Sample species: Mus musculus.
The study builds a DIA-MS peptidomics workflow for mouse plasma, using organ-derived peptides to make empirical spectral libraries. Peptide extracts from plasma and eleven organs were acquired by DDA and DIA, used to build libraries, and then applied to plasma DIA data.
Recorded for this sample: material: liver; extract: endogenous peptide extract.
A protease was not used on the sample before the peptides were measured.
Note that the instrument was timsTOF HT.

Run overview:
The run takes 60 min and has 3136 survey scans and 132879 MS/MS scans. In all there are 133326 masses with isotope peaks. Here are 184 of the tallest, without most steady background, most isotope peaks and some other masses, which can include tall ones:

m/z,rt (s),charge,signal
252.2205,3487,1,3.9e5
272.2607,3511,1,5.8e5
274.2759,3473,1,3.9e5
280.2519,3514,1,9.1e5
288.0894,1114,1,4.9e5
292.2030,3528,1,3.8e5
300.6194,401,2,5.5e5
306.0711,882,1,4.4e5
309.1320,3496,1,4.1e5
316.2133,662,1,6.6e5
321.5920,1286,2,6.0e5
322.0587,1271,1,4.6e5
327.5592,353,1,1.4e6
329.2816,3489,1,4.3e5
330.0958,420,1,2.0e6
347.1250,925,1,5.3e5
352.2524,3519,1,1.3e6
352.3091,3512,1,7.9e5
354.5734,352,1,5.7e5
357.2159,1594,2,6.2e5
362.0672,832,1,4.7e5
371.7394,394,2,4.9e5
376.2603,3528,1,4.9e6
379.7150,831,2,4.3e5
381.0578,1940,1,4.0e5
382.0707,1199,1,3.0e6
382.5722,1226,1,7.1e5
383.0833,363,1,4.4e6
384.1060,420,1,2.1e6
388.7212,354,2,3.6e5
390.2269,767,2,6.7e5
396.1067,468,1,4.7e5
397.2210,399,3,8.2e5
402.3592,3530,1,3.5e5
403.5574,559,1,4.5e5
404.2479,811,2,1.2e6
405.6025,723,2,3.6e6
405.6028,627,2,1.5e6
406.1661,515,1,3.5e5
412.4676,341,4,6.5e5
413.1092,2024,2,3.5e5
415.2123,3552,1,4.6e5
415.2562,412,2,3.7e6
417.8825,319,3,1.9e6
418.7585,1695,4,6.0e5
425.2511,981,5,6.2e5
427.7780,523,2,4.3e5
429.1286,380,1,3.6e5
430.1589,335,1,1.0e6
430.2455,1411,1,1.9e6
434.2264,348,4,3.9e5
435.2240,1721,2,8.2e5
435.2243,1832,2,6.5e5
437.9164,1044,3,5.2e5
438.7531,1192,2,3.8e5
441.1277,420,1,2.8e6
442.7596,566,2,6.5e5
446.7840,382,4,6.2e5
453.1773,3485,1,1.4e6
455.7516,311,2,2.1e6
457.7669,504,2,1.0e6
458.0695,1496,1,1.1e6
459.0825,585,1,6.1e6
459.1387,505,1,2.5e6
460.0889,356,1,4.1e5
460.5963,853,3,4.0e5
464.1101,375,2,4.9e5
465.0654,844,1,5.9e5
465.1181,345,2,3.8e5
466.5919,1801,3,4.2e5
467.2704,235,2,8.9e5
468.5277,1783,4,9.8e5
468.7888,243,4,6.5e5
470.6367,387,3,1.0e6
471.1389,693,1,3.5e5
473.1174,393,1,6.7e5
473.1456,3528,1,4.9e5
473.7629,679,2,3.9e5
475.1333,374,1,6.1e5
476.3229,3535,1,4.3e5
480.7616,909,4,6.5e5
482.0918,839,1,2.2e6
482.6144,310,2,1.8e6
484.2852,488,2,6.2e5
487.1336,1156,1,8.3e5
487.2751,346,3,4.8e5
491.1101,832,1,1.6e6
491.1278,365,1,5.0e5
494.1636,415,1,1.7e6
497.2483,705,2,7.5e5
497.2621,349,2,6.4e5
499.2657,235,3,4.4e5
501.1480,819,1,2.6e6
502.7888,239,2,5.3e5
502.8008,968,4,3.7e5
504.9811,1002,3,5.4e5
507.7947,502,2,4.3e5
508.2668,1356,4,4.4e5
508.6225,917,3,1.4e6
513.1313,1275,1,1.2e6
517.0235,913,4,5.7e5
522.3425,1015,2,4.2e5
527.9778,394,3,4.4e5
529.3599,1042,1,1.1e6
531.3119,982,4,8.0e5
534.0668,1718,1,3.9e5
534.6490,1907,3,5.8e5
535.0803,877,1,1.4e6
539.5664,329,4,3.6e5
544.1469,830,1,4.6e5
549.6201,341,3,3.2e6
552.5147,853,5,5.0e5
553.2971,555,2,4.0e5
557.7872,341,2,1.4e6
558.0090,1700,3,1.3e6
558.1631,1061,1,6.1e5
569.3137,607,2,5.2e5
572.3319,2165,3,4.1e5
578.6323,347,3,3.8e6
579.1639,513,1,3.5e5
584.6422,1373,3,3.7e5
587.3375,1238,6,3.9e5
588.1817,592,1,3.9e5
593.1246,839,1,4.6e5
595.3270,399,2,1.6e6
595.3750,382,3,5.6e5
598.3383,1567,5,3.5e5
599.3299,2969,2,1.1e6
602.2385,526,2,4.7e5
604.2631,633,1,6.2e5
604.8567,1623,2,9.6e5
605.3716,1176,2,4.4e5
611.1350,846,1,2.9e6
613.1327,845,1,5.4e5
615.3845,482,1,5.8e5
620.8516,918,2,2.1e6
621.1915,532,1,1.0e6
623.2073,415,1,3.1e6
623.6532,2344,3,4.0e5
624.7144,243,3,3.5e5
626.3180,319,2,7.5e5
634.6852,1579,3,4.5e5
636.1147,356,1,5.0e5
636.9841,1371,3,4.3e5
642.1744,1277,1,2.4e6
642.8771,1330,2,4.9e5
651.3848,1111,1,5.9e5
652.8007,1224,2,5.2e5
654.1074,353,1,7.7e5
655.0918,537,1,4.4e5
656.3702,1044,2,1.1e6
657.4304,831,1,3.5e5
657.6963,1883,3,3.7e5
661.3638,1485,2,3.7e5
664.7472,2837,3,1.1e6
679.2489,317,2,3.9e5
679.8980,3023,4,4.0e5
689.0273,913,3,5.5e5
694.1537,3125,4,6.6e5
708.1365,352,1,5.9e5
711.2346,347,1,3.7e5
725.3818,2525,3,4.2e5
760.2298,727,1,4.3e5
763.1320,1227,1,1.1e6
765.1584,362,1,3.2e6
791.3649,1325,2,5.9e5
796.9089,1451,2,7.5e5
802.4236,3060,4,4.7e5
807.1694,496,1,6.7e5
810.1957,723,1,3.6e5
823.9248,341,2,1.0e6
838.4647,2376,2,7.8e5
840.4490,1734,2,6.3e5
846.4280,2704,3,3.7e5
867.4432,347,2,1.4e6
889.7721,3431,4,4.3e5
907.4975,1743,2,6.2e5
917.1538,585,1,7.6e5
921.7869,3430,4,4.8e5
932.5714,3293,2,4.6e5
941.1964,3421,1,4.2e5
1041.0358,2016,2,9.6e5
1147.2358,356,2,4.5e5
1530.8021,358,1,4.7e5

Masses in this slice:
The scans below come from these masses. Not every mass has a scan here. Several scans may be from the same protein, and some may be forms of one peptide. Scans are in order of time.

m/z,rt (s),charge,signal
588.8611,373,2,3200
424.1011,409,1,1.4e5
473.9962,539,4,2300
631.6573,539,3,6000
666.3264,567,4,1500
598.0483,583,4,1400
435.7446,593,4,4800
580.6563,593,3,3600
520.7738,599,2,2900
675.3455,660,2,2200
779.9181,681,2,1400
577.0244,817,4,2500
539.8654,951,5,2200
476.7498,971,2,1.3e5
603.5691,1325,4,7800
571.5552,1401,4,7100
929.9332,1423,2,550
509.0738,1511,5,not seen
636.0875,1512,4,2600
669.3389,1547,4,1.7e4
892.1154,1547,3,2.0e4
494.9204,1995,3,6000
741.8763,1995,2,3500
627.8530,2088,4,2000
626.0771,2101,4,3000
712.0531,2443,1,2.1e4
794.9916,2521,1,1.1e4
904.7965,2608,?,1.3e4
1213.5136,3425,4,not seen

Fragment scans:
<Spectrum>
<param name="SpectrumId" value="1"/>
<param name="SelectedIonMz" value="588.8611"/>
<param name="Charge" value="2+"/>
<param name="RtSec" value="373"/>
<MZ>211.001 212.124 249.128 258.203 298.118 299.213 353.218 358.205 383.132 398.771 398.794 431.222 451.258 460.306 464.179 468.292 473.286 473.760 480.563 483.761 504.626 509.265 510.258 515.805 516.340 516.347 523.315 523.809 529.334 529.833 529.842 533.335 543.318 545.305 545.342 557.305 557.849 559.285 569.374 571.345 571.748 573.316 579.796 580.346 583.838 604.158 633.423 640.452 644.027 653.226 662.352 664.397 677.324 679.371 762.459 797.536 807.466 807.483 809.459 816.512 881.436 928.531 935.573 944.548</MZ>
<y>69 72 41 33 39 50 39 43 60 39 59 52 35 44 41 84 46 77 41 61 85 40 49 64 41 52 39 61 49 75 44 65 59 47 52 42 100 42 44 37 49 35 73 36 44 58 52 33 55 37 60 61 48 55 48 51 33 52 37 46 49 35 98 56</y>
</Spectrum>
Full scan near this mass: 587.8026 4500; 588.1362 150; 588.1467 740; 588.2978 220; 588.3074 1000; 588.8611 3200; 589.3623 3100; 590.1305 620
Best candidate: IQKKAVKNFT - 99%
Protein: Catalase (Cat, P24270)
Assignments:
509.265 y4
679.371 y6 +AV
807.466 y7 +K
935.573 y8 +K
468.292 y8²⁺
569.374 b5
398.771 b7²⁺ +VK
529.334 b9²⁺ +NF
249.128 y2-H2O
662.352 y6-NH3
523.315 y9-H2O²⁺
523.809 y9-NH3²⁺
353.218 b3-NH3
580.346 prec-NH3²⁺

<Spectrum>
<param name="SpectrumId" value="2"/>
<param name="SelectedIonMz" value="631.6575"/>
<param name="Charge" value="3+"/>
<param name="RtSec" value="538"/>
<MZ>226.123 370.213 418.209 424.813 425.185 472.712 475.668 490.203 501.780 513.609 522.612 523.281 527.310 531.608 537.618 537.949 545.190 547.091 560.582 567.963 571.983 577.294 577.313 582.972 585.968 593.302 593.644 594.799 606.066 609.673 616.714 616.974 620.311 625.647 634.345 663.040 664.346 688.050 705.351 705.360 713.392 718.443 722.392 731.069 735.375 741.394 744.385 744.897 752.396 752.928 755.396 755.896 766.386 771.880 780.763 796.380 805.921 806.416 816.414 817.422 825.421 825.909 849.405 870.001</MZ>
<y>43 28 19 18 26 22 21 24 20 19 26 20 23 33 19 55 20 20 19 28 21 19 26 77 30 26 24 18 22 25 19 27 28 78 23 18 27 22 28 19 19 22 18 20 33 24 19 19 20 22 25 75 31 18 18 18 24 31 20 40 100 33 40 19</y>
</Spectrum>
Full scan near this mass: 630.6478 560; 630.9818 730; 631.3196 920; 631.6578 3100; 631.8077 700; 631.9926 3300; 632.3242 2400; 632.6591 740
Best candidate: DKYNAEKPKNAIHTYT - 90%
Protein: Catalase (Cat, P24270)
Assignments:
705.360 y6
825.421 y14²⁺
849.405 b7
594.799 b10²⁺ +PKN
755.396 b13²⁺ +AIH
805.921 b14²⁺ +T
735.375 y13-NH3²⁺
816.414 y14-H2O²⁺
625.647 prec-H2O³⁺
806.416 b14²⁺ 13C

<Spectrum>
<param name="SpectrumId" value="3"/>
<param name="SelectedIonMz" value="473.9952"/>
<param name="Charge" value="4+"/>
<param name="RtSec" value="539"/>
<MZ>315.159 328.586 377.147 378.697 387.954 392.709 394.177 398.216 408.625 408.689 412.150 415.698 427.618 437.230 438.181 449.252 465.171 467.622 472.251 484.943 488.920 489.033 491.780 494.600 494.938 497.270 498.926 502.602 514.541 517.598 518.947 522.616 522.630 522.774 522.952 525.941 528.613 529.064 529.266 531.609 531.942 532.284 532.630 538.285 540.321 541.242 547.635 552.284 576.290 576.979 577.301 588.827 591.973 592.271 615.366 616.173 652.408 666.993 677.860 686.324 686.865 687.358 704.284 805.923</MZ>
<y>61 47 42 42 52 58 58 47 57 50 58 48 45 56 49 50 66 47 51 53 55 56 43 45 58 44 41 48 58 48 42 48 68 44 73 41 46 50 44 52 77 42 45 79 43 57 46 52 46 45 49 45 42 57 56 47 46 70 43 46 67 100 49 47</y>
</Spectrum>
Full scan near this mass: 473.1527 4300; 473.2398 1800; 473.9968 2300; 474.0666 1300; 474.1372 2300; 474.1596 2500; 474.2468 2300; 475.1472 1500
Best candidate: DKYNAEKPKNAIHTYT - 90%
Protein: Catalase (Cat, P24270)
Assignments:
522.774 y9²⁺
592.271 b5
686.865 b12²⁺
805.923 b14²⁺ +HT
591.973 b15³⁺ +Y
687.358 y6-H2O
704.284 b6-NH3
529.266 b9-NH3²⁺
677.860 b12-H2O²⁺

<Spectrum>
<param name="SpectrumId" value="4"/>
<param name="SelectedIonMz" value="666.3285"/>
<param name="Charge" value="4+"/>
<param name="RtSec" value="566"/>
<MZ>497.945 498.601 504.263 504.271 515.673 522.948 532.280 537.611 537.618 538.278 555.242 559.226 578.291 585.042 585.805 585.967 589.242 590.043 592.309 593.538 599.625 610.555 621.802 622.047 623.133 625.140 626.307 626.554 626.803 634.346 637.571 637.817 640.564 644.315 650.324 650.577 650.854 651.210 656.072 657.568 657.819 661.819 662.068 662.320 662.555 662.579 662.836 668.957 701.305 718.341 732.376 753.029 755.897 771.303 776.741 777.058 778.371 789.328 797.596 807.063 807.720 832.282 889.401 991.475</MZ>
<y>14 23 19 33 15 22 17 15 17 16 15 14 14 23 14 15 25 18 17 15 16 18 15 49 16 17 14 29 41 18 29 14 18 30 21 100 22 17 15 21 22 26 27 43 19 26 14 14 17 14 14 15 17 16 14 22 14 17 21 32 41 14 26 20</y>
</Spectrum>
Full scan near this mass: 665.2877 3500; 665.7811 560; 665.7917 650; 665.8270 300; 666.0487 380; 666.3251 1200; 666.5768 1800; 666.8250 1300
Best candidate: DKYNAEKPKNAIHTYTQAGSHM(+15.99)AA - 60%
Protein: Catalase (Cat, P24270), if the peptide is right
Assignments:
589.242 y6
889.401 y9 +TQA
807.063 y22³⁺
537.618 b14³⁺
771.303 y8-NH3
585.805 b10-H2O²⁺
621.802 b11-NH3²⁺
650.324 prec-CH4SO⁴⁺
661.819 prec-H2O⁴⁺
662.068 prec-NH3⁴⁺
662.320 prec-NH3⁴⁺ 13C

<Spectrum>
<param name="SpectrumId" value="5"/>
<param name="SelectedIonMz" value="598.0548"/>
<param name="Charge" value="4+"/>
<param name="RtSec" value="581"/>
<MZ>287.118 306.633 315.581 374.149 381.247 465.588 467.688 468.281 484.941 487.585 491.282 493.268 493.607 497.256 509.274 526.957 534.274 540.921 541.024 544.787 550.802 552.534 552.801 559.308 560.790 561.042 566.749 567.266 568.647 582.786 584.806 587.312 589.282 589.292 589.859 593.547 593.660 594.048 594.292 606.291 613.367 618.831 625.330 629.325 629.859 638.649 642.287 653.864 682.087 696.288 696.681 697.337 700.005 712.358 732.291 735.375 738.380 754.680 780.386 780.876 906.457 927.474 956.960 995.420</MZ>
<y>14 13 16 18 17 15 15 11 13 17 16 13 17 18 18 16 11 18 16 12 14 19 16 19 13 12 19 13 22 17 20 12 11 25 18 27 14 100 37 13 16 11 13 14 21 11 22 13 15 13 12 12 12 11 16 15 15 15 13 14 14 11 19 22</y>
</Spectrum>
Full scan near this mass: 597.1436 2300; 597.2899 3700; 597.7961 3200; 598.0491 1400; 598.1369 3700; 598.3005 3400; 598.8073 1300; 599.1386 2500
Best candidate: KYNAEKPKNAIHTYTQAGSHM - 90%
Protein: Catalase (Cat, P24270)
Assignments:
287.118 y2 +HM
374.149 y3 +S
995.420 y9
566.749 y10²⁺ +H
956.960 y17²⁺
700.005 y19³⁺ +NA
606.291 b5
465.588 b12³⁺
587.312 b15³⁺ +TYT
306.633 y6-H2O²⁺
593.547 prec-H2O⁴⁺

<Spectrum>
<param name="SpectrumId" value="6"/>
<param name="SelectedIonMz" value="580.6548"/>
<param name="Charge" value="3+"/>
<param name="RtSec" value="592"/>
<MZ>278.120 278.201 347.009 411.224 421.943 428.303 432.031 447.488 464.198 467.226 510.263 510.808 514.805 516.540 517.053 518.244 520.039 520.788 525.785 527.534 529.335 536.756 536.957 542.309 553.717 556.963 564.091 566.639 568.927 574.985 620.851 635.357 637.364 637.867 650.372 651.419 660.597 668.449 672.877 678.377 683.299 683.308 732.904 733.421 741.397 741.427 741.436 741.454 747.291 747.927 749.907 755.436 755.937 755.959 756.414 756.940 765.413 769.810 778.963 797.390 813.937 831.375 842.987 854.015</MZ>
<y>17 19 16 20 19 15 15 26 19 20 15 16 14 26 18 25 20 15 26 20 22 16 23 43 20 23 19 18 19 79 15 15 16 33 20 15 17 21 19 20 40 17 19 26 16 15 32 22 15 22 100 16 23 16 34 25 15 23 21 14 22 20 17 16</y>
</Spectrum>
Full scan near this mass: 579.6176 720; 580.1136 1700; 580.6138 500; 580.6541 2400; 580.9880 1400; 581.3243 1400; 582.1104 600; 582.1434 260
Best candidate: IQKKAVKNFTDVHPD - 90%
Protein: Catalase (Cat, P24270)
Assignments:
467.226 y4
683.299 y6 +TD
536.756 y9²⁺ +KNF
749.907 y13²⁺
813.937 y14²⁺ +Q
668.449 b6
529.335 b9²⁺ +KNF
637.364 b11²⁺ +TD
755.436 b13²⁺ +VH
464.198 y8-NH3²⁺
741.397 y13-NH3²⁺
651.419 b6-NH3
574.985 prec-NH3³⁺
755.937 b13²⁺ 13C

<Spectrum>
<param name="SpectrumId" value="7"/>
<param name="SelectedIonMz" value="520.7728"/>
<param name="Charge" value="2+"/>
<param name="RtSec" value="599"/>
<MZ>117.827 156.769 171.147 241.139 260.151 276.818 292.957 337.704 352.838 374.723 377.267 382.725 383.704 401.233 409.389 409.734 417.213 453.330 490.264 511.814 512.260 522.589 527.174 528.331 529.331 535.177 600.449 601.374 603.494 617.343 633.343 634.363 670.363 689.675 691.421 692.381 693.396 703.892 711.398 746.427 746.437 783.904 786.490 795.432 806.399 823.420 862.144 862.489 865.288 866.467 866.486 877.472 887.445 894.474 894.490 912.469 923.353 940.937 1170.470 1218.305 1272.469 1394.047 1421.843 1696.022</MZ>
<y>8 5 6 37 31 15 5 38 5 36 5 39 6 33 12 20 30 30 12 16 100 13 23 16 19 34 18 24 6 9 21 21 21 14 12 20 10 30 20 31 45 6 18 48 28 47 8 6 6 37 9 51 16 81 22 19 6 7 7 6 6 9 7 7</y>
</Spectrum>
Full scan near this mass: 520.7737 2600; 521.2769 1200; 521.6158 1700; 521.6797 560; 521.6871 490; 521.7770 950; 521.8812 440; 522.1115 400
Best candidate: YMIRKMAQ - 99%
Protein: Cytoplasmic aconitate hydratase (Aco1, P28271)
Assignments:
633.343 y5
746.437 y6 +I
877.472 y7 +M
692.381 b5
823.420 b6 +M
894.474 b7 +A
806.399 b6-NH3
795.432 a6
866.467 a7
512.260 prec-NH3²⁺
401.233 internal-MIR

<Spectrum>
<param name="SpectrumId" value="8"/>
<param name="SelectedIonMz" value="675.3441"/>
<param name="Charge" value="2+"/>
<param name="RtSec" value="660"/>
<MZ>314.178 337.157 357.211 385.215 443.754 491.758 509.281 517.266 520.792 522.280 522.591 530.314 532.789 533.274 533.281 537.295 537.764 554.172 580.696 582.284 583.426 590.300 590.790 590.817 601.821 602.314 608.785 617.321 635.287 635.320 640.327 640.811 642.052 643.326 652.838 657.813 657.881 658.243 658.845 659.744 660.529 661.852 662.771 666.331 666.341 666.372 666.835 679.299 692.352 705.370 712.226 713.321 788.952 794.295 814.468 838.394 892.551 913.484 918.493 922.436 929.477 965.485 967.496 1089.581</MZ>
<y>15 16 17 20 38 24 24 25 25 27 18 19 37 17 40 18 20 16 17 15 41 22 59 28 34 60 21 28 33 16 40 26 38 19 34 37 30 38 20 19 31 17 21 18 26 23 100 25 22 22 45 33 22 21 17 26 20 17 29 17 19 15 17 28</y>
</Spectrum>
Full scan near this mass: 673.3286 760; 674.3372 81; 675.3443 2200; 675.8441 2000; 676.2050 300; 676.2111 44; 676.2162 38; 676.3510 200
Best candidate: AVDVKRFNSANE - 90%
Protein: Catalase (Cat, P24270)
Assignments:
965.485 y8
532.789 y9²⁺ +V
590.300 y10²⁺ +D
385.215 b4
509.281 b9²⁺
601.821 b11²⁺ +AN
913.484 b8-NH3
666.341 prec-H2O²⁺
666.835 prec-NH3²⁺

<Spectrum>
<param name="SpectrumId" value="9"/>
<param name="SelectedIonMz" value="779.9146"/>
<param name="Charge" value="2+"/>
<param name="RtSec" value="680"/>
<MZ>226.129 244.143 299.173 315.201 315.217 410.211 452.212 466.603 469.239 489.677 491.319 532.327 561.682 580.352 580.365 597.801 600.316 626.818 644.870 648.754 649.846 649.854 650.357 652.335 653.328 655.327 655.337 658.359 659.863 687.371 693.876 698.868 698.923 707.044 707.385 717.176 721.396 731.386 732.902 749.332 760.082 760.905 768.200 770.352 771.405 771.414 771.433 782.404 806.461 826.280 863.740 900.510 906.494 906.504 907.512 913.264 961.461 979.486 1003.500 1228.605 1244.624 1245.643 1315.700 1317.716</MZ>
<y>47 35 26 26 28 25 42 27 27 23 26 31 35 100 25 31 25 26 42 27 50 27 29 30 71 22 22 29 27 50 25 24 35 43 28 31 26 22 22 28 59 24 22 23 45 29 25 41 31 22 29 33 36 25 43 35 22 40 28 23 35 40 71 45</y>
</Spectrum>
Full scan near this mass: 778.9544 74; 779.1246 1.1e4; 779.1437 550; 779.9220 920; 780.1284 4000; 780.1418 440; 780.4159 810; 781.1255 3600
Best candidate: VSKPPAPTQPSPQPQ - 90%
Protein: Pyruvate dehydrogenase protein X component, mitochondrial (Pdhx, Q8BKZ9)
Assignments:
469.239 y4
653.328 y6 +PS
979.486 y9 +PTQ
1244.624 y12 +PPA
315.201 b3 +VSK
580.352 b6 +PPA
906.504 b9 +PTQ
1315.700 b13
658.359 b13²⁺
452.212 y4-NH3
961.461 y9-H2O
649.846 b13-NH3²⁺
771.405 prec-NH3²⁺

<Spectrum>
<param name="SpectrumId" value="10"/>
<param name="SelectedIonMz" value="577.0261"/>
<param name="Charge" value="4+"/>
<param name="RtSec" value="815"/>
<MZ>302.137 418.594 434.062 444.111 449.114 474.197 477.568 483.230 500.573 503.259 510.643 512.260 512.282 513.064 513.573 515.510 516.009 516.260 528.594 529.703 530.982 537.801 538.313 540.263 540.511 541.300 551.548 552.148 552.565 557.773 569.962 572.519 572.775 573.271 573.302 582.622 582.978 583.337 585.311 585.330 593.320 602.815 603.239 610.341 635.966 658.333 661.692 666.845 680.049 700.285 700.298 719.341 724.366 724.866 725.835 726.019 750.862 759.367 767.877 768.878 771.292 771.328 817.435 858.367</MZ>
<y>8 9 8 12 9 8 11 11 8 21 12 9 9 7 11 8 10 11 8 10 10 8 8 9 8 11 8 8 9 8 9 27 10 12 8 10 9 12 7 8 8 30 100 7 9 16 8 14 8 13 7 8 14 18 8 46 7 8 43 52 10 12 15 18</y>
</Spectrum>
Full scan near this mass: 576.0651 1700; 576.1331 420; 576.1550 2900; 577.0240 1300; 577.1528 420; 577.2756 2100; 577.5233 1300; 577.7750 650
Best candidate: (+42.01)-SDSRDPASDQMKQWKEQRA - 99%
Protein: Catalase (Cat, P24270)
Assignments:
503.259 y4
817.435 y6 +WK
602.815 y9²⁺ +MKQ
666.845 y10²⁺ +Q
724.366 y11²⁺ +D
767.877 y12²⁺ +S
512.260 y12³⁺
516.009 y17⁴⁺
726.019 y18³⁺ +D
603.239 b5
700.285 b6 +P
771.328 b7 +A
858.367 b8 +S
658.333 y10-NH3²⁺
759.367 y12-NH3²⁺
572.519 prec-H2O⁴⁺
572.775 prec-NH3⁴⁺
474.197 internal-DSRD
516.260 internal-QMKQ
724.866 y11²⁺ 13C

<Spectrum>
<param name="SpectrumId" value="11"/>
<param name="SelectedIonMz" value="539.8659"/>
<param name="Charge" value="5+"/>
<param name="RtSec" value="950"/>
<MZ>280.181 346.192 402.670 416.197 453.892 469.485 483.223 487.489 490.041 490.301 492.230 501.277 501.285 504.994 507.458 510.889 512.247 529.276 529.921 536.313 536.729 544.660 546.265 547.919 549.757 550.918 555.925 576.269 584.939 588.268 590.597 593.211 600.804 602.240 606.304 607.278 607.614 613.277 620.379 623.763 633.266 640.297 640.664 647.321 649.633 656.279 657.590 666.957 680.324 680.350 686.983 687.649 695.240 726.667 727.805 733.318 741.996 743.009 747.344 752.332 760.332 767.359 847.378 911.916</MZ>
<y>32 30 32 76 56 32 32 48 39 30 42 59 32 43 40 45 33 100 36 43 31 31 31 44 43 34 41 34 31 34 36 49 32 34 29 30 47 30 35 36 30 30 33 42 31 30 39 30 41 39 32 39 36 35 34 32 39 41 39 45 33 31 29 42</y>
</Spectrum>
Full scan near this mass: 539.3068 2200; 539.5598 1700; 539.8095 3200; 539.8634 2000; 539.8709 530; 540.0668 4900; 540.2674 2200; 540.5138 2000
Best candidate: SDRGIPDGHRHMNGYGSHTFKLVN - 90%
Protein: Catalase (Cat, P24270)
Assignments:
620.379 y5
416.197 b4
529.276 b5 +I
546.265 b10²⁺
680.324 b12²⁺ +HM
847.378 b15²⁺ +NGY
613.277 b17³⁺ +GS
512.247 b5-NH3
501.277 a5

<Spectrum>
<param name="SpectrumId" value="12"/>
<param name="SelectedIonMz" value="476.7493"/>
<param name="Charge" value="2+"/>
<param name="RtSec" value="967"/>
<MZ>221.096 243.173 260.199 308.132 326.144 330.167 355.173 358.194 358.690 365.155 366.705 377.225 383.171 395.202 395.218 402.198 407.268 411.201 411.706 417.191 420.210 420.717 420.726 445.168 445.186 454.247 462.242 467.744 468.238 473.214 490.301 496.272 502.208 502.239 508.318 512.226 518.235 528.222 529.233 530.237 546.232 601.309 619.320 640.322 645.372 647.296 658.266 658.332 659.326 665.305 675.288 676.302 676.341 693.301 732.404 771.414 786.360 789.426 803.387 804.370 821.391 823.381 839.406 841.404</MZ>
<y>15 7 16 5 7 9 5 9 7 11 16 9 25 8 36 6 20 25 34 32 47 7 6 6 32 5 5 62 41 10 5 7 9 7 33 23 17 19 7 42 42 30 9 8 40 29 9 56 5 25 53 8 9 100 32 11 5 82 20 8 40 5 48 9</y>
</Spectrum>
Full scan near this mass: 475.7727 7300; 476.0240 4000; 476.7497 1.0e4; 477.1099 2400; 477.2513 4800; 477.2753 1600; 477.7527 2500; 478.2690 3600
Best candidate: YGSHTFKL - 99%
Protein: Catalase (Cat, P24270)
Assignments:
260.199 y2 +KL
407.268 y3 +F
508.318 y4 +T
645.372 y5 +H
732.404 y6 +S
366.705 y6²⁺
789.426 y7 +G
395.218 y7²⁺
221.096 b2 +YG
445.186 b4 +SH
546.232 b5 +T
693.301 b6 +F
821.391 b7 +K
411.201 b7²⁺
243.173 y2-NH3
490.301 y4-H2O
358.194 y6-NH3²⁺
771.414 y7-H2O
528.222 b5-H2O
675.288 b6-H2O
803.387 b7-H2O
804.370 b7-NH3
402.198 b7-H2O²⁺
417.191 a4
518.235 a5
665.305 a6
467.744 prec-H2O²⁺
468.238 prec-NH3²⁺
326.144 internal-SHT
383.171 internal-GSHT
473.214 internal-SHTF

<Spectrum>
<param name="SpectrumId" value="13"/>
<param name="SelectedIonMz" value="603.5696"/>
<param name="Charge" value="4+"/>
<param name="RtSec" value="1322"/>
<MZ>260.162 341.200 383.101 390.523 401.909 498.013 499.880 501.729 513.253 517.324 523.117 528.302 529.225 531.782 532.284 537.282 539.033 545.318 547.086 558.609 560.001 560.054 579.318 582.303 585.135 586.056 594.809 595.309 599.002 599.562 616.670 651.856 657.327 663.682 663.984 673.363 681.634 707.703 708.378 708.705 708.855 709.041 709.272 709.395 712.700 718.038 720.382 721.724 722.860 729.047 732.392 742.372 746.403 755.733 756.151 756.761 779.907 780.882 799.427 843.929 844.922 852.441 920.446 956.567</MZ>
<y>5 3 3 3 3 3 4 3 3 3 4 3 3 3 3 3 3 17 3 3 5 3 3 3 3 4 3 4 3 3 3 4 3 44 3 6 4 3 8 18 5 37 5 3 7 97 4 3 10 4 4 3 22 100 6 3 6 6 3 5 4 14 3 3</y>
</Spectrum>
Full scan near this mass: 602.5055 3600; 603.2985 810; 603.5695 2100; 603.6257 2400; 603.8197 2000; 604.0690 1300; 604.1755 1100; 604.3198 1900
Best candidate: GRLFAYPDTHRHRLGPNYLQ - 90%
Protein: Catalase (Cat, P24270)
Assignments:
260.162 y2 +LQ
746.403 y12²⁺
852.441 y14²⁺ +PD
545.318 b5
708.378 b6 +Y
663.682 b17³⁺
718.038 b18³⁺ +Y
755.733 b19³⁺ +L
843.929 y14-NH3²⁺
528.302 b5-NH3
517.324 a5

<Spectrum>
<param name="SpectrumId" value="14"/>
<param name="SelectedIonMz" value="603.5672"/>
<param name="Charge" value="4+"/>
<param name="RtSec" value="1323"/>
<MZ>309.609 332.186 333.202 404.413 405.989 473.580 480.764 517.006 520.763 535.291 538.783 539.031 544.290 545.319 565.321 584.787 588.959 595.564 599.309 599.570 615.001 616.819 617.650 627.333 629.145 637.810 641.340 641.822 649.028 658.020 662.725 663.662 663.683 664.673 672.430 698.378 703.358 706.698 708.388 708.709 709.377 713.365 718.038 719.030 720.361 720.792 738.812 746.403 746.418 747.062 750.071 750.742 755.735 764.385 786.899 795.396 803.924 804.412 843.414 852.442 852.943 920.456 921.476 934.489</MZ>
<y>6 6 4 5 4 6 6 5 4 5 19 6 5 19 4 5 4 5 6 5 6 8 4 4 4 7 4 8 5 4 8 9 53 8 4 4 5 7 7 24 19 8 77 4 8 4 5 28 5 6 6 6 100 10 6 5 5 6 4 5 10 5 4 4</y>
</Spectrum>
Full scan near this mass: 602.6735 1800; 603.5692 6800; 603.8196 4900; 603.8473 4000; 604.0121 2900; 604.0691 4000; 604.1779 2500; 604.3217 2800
Same precursor as scan 13 and at about the same time. The peaks in common include scan 13's b5, b6, b17³⁺, b18³⁺, b19³⁺, y12²⁺ and y14²⁺.
Best candidate: GRLFAYPDTHRHRLGPNYLQ - 90%
Protein: Catalase (Cat, P24270)
Assignments:
804.412 y7
480.764 y8²⁺ +R
746.403 y12²⁺
803.924 y13²⁺ +D
852.442 y14²⁺ +P
545.319 b5
708.388 b6 +Y
920.456 b8 +PD
663.683 b17³⁺
718.038 b18³⁺ +Y
755.735 b19³⁺ +L
795.396 y13-NH3²⁺
599.309 prec-NH3⁴⁺
852.943 y14²⁺ 13C

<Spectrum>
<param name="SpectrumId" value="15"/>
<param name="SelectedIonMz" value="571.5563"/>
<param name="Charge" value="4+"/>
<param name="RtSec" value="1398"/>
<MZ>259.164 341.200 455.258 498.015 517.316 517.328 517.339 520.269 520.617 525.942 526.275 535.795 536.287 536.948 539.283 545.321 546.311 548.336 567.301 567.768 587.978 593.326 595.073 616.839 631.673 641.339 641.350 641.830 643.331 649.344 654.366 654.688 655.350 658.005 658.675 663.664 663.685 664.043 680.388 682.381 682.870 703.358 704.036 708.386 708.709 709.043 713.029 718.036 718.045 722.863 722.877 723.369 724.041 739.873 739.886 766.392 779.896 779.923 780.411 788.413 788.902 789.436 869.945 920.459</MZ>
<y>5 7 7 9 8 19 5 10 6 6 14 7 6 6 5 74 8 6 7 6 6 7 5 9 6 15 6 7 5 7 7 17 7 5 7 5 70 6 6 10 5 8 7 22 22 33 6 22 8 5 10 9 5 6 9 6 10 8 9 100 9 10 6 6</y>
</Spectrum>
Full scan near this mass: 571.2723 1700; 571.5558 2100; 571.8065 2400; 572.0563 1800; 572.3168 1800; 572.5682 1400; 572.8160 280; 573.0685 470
Relative to scan 14, this peptide measures about 128.04 Da lighter. Recurring here: that scan's b5, b6, b8, b17³⁺ and b18³⁺. Moved by the same mass, divided by the ion's charge: that scan's y12²⁺ to 682.381 (y11²⁺ here), y13²⁺ to 739.886 (y12²⁺ here), y14²⁺ to 788.413 (y13²⁺ here).
Best candidate: GRLFAYPDTHRHRLGPNYL - 90%
Protein: Catalase (Cat, P24270)
Assignments:
682.381 y11²⁺
455.258 y11³⁺
739.886 y12²⁺ +D
788.413 y13²⁺ +P
525.942 y13³⁺
869.945 y14²⁺ +Y
545.321 b5
708.386 b6 +Y
920.459 b8 +PD
593.326 b15³⁺
663.685 b17³⁺ +PN
718.036 b18³⁺ +Y
779.896 y13-NH3²⁺
517.328 a5
680.388 a6
567.301 prec-NH3⁴⁺

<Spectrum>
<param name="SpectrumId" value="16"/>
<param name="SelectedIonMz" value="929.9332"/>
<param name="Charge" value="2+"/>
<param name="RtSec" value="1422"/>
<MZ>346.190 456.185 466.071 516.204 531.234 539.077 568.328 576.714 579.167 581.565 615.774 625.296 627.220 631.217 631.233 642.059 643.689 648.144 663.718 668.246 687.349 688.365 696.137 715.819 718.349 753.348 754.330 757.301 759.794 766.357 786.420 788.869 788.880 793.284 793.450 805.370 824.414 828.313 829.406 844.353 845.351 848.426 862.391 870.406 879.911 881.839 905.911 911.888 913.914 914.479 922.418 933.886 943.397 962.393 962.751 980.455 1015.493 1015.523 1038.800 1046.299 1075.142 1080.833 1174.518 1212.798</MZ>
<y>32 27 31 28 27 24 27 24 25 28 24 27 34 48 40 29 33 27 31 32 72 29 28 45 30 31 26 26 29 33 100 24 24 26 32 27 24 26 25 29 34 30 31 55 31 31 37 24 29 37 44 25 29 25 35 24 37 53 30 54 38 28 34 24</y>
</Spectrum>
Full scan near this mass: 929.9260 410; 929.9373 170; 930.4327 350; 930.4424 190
Best candidate: NSANEDNVTQVRTFYT - 99%
Protein: Catalase (Cat, P24270)
Assignments:
687.349 y5
786.420 y6 +V
914.479 y7 +Q
1015.523 y8 +T
829.406 y14²⁺
516.204 b5
631.233 b6 +D
844.353 b8 +NV
788.869 b14²⁺
870.406 b15²⁺ +Y

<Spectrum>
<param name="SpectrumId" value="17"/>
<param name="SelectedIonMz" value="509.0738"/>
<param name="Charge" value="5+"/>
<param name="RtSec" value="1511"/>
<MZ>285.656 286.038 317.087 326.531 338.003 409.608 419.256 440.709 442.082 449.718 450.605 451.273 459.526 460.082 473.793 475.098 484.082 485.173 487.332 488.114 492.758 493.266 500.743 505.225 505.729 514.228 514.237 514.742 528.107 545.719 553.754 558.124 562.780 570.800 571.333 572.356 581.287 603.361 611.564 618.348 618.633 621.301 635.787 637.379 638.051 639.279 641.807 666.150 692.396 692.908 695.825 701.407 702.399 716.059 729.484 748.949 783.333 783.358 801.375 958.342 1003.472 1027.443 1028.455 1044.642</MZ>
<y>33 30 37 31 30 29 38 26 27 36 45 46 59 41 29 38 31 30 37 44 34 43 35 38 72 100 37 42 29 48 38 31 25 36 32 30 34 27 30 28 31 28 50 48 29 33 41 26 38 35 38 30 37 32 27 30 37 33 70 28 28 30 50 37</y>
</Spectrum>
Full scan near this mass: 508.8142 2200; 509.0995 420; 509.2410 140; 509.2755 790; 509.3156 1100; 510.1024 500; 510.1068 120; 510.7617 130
Best candidate: EHRSQYPEIEEVVSKKDNKLL - 90%
Protein: NADH dehydrogenase [ubiquinone] 1 alpha subcomplex assembly factor 4 (Ndufaf4, Q9D1H6)
Assignments:
487.332 y4
1044.642 y9
572.356 y10²⁺ +V
701.407 y12²⁺ +EE
801.375 b6
449.718 b7²⁺ +P
1027.443 b8 +E
514.237 b8²⁺
692.396 y12-H2O²⁺
748.949 y13-H2O²⁺
783.358 b6-H2O
440.709 b7-H2O²⁺
505.225 b8-H2O²⁺
505.729 b8-NH3²⁺
514.742 b8²⁺ 13C

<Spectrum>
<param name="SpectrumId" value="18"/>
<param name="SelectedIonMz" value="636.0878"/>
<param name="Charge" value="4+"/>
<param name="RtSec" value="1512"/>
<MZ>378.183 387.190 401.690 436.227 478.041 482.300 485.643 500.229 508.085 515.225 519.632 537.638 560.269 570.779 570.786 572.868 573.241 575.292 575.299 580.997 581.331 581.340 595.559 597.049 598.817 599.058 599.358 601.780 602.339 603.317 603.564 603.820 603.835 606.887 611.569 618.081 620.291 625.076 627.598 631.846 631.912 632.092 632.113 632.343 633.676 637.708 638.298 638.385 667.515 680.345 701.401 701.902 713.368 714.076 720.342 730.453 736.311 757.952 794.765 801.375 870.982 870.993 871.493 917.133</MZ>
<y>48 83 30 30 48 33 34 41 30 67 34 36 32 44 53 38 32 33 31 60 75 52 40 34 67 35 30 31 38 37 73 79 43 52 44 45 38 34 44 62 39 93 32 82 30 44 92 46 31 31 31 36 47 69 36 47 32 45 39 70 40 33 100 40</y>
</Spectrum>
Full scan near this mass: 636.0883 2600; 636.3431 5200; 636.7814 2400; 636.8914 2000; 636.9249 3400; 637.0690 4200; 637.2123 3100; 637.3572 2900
Best candidate: EHRSQYPEIEEVVSKKDNKLL - 90%
Protein: NADH dehydrogenase [ubiquinone] 1 alpha subcomplex assembly factor 4 (Ndufaf4, Q9D1H6)
Assignments:
602.339 y5
730.453 y6 +K
701.401 y12²⁺
757.952 y13²⁺ +I
870.993 y15²⁺ +PE
580.997 y15³⁺
638.298 b5
801.375 b6 +Y
570.779 b9²⁺ +PEI
620.291 b5-H2O
581.331 y15³⁺ 13C
701.902 y12²⁺ 13C

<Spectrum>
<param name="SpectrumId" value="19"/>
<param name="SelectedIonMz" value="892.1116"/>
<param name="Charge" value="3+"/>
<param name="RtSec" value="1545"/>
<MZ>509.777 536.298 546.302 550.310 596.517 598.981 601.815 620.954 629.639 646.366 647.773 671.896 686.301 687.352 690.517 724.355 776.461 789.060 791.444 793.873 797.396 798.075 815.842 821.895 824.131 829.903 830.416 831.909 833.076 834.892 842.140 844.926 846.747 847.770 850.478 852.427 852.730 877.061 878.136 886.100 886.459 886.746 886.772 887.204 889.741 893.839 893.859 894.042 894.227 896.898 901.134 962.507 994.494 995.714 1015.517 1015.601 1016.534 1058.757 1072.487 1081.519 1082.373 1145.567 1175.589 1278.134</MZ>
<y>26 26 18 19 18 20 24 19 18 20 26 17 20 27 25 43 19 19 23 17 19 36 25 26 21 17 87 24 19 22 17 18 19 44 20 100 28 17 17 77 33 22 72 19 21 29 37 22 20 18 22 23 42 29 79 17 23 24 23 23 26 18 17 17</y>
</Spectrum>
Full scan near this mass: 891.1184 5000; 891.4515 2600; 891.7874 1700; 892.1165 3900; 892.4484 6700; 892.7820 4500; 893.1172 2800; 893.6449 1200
Relative to scan 16, this peptide measures about 815.46 Da heavier. Recurring here: scan 16's y5 and y8. Shifted by that mass, divided by the ion's charge: that scan's b15²⁺ to 1278.134 (b22²⁺ here).
Best candidate: AVDVKRFNSANEDNVTQVRTFYT - 90%
Protein: Catalase (Cat, P24270)
Assignments:
687.352 y5
1015.517 y8 +TQV
793.873 y13²⁺
1081.519 y18²⁺
1145.567 y19²⁺ +K
601.815 b11²⁺
830.416 b15²⁺
994.494 b18²⁺ +TQV
1278.134 b22²⁺
821.895 b15-NH3²⁺
886.100 prec-H2O³⁺

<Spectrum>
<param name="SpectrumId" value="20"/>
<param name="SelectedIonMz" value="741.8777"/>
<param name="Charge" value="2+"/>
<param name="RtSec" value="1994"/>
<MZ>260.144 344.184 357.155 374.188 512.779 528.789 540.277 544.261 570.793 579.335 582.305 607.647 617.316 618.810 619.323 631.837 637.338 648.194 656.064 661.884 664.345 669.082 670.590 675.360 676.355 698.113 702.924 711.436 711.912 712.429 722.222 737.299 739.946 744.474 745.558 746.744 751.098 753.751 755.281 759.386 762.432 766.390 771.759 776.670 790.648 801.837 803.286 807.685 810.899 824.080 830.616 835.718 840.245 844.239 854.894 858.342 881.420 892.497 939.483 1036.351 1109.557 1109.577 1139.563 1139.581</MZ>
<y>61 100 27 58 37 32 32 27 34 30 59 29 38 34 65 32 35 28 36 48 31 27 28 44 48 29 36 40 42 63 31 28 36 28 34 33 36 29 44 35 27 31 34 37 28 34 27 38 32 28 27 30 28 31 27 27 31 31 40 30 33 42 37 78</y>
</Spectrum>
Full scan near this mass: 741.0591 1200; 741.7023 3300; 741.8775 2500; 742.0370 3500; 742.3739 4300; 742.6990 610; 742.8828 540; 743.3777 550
Best candidate: MKNPFAHLAEPLD - 99%
Protein: Cytoplasmic aconitate hydratase (Aco1, P28271)
Assignments:
344.184 y3 +PLD
544.261 y5 +AE
1109.557 y10
676.355 y12²⁺ +KN
260.144 b2 +MK
374.188 b3 +N
939.483 b8
1139.563 b10 +AE
618.810 b11²⁺ +P
675.360 b12²⁺ +L
357.155 b3-NH3

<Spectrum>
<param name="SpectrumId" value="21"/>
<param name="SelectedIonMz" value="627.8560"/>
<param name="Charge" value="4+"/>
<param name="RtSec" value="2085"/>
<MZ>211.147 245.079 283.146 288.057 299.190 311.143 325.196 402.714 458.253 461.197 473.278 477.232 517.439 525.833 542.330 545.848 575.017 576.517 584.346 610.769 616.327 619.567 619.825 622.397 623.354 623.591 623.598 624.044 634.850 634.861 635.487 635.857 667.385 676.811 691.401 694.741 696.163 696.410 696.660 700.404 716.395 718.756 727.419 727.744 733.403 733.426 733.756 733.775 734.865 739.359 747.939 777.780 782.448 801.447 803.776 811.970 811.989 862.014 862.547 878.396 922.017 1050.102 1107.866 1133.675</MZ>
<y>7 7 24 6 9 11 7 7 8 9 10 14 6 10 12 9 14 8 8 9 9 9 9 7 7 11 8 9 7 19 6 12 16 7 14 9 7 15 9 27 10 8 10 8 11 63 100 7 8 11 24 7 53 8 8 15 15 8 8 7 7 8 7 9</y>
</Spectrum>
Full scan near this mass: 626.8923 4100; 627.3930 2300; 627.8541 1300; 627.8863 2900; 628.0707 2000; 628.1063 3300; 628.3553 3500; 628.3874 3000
Best candidate: YFVTFEVKILPPEDRKAIQSK - 90%
Protein: NADH dehydrogenase [ubiquinone] 1 alpha subcomplex assembly factor 4 (Ndufaf4, Q9D1H6)
Assignments:
473.278 y8²⁺
634.850 y11²⁺ +PPE
691.401 y12²⁺ +L
747.939 y13²⁺ +I
811.989 y14²⁺ +K
1050.102 y18²⁺
700.404 y18³⁺
733.426 y19³⁺ +V
782.448 y20³⁺ +F
311.143 b2 +YF
716.395 b18³⁺
283.146 a2
623.354 prec-H2O⁴⁺
623.598 prec-NH3⁴⁺
733.756 y19³⁺ 13C

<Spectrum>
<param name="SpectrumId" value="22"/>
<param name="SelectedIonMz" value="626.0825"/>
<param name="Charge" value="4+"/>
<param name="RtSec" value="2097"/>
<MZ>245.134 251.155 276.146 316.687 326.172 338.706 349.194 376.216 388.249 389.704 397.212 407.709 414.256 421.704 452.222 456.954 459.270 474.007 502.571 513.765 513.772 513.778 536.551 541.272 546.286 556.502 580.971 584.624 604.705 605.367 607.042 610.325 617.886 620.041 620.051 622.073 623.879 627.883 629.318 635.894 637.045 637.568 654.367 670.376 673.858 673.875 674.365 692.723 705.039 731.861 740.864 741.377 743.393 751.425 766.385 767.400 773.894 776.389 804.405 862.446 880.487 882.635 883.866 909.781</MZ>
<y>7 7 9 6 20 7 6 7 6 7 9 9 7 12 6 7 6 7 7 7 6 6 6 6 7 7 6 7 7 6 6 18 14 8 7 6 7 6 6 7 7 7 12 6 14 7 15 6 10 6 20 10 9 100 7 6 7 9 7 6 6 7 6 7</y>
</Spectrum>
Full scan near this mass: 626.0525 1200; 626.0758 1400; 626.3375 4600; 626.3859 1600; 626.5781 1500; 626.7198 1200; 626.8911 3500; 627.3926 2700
Best candidate: M(+15.99)KNPFAHLAEPLDAAQPGKRFF - 90%
Protein: Cytoplasmic aconitate hydratase (Aco1, P28271)
Assignments:
654.367 y5
751.425 y6 +P
376.216 y6²⁺
673.858 y12²⁺
773.894 y14²⁺ +AE
421.704 b7²⁺
513.765 b9²⁺ +LA
740.864 b13²⁺
776.389 b14²⁺ +A
452.222 y3-NH3
862.446 y7-NH3
731.861 b13-H2O²⁺
326.172 internal-PLD
674.365 y12²⁺ 13C

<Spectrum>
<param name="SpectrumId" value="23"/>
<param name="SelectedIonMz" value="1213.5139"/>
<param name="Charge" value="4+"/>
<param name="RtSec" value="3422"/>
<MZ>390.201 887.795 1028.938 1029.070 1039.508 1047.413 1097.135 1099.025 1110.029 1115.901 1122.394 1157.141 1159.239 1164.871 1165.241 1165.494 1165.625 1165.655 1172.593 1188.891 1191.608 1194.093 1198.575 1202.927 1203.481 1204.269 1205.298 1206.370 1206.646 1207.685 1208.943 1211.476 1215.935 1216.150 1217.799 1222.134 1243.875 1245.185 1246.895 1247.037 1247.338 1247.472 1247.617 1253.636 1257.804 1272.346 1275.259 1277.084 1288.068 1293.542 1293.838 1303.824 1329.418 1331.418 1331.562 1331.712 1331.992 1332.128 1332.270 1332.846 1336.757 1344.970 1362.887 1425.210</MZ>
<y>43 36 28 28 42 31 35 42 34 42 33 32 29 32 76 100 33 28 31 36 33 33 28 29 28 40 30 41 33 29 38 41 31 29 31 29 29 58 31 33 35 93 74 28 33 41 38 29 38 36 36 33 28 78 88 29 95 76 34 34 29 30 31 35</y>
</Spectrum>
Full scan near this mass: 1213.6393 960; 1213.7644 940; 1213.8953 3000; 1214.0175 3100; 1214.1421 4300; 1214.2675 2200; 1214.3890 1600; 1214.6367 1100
Best candidate: not identified

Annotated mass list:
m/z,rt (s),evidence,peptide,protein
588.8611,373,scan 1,IQKKAVKNFT,Cat
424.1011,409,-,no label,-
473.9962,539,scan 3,DKYNAEKPKNAIHTYT,Cat
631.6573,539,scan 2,DKYNAEKPKNAIHTYT,Cat
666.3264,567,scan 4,DKYNAEKPKNAIHTYTQAGSHM(+15.99)AA (uncertain),"Cat, if the peptide is right"
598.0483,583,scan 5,KYNAEKPKNAIHTYTQAGSHM,Cat
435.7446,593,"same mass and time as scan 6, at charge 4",IQKKAVKNFTDVHPD,Cat
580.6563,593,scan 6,IQKKAVKNFTDVHPD,Cat
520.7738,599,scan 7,YMIRKMAQ,Aco1
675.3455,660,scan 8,AVDVKRFNSANE,Cat
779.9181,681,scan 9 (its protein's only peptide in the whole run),VSKPPAPTQPSPQPQ,Pdhx (rests on one peptide)
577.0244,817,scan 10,(+42.01)-SDSRDPASDQMKQWKEQRA,Cat
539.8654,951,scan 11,SDRGIPDGHRHMNGYGSHTFKLVN,Cat
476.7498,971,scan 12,YGSHTFKL,Cat
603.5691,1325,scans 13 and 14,GRLFAYPDTHRHRLGPNYLQ,Cat
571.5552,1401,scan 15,GRLFAYPDTHRHRLGPNYL,Cat
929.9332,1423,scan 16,NSANEDNVTQVRTFYT,Cat
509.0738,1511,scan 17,EHRSQYPEIEEVVSKKDNKLL,Ndufaf4
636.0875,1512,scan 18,EHRSQYPEIEEVVSKKDNKLL,Ndufaf4
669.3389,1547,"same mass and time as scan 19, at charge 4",AVDVKRFNSANEDNVTQVRTFYT,Cat
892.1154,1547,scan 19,AVDVKRFNSANEDNVTQVRTFYT,Cat
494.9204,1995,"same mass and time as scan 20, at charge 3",MKNPFAHLAEPLD,Aco1
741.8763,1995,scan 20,MKNPFAHLAEPLD,Aco1
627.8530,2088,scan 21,YFVTFEVKILPPEDRKAIQSK,Ndufaf4
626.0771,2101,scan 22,M(+15.99)KNPFAHLAEPLDAAQPGKRFF,Aco1
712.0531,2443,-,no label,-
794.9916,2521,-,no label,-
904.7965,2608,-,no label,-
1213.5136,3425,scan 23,no label,-

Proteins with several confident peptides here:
- Scans 1, 2, 3, 5, 6, 8, 10, 11, 12, 13, 14, 15, 16 and 19: 12 peptides of Catalase (Cat, P24270). These scans cover residues 2-20, 201-224, 353-372, 426-448, 474-488 and 498-519 of its 527 residues. Scan 4 may belong here too.
- Scans 7, 20 and 22: 3 peptides of Cytoplasmic aconitate hydratase (Aco1, P28271). These scans cover residues 1-22 and 882-889 of its 889 residues.
- Scans 17, 18 and 21: 2 peptides of NADH dehydrogenase [ubiquinone] 1 alpha subcomplex assembly factor 4 (Ndufaf4, Q9D1H6). These scans cover residues 42-62 and 153-173 of its 173 residues.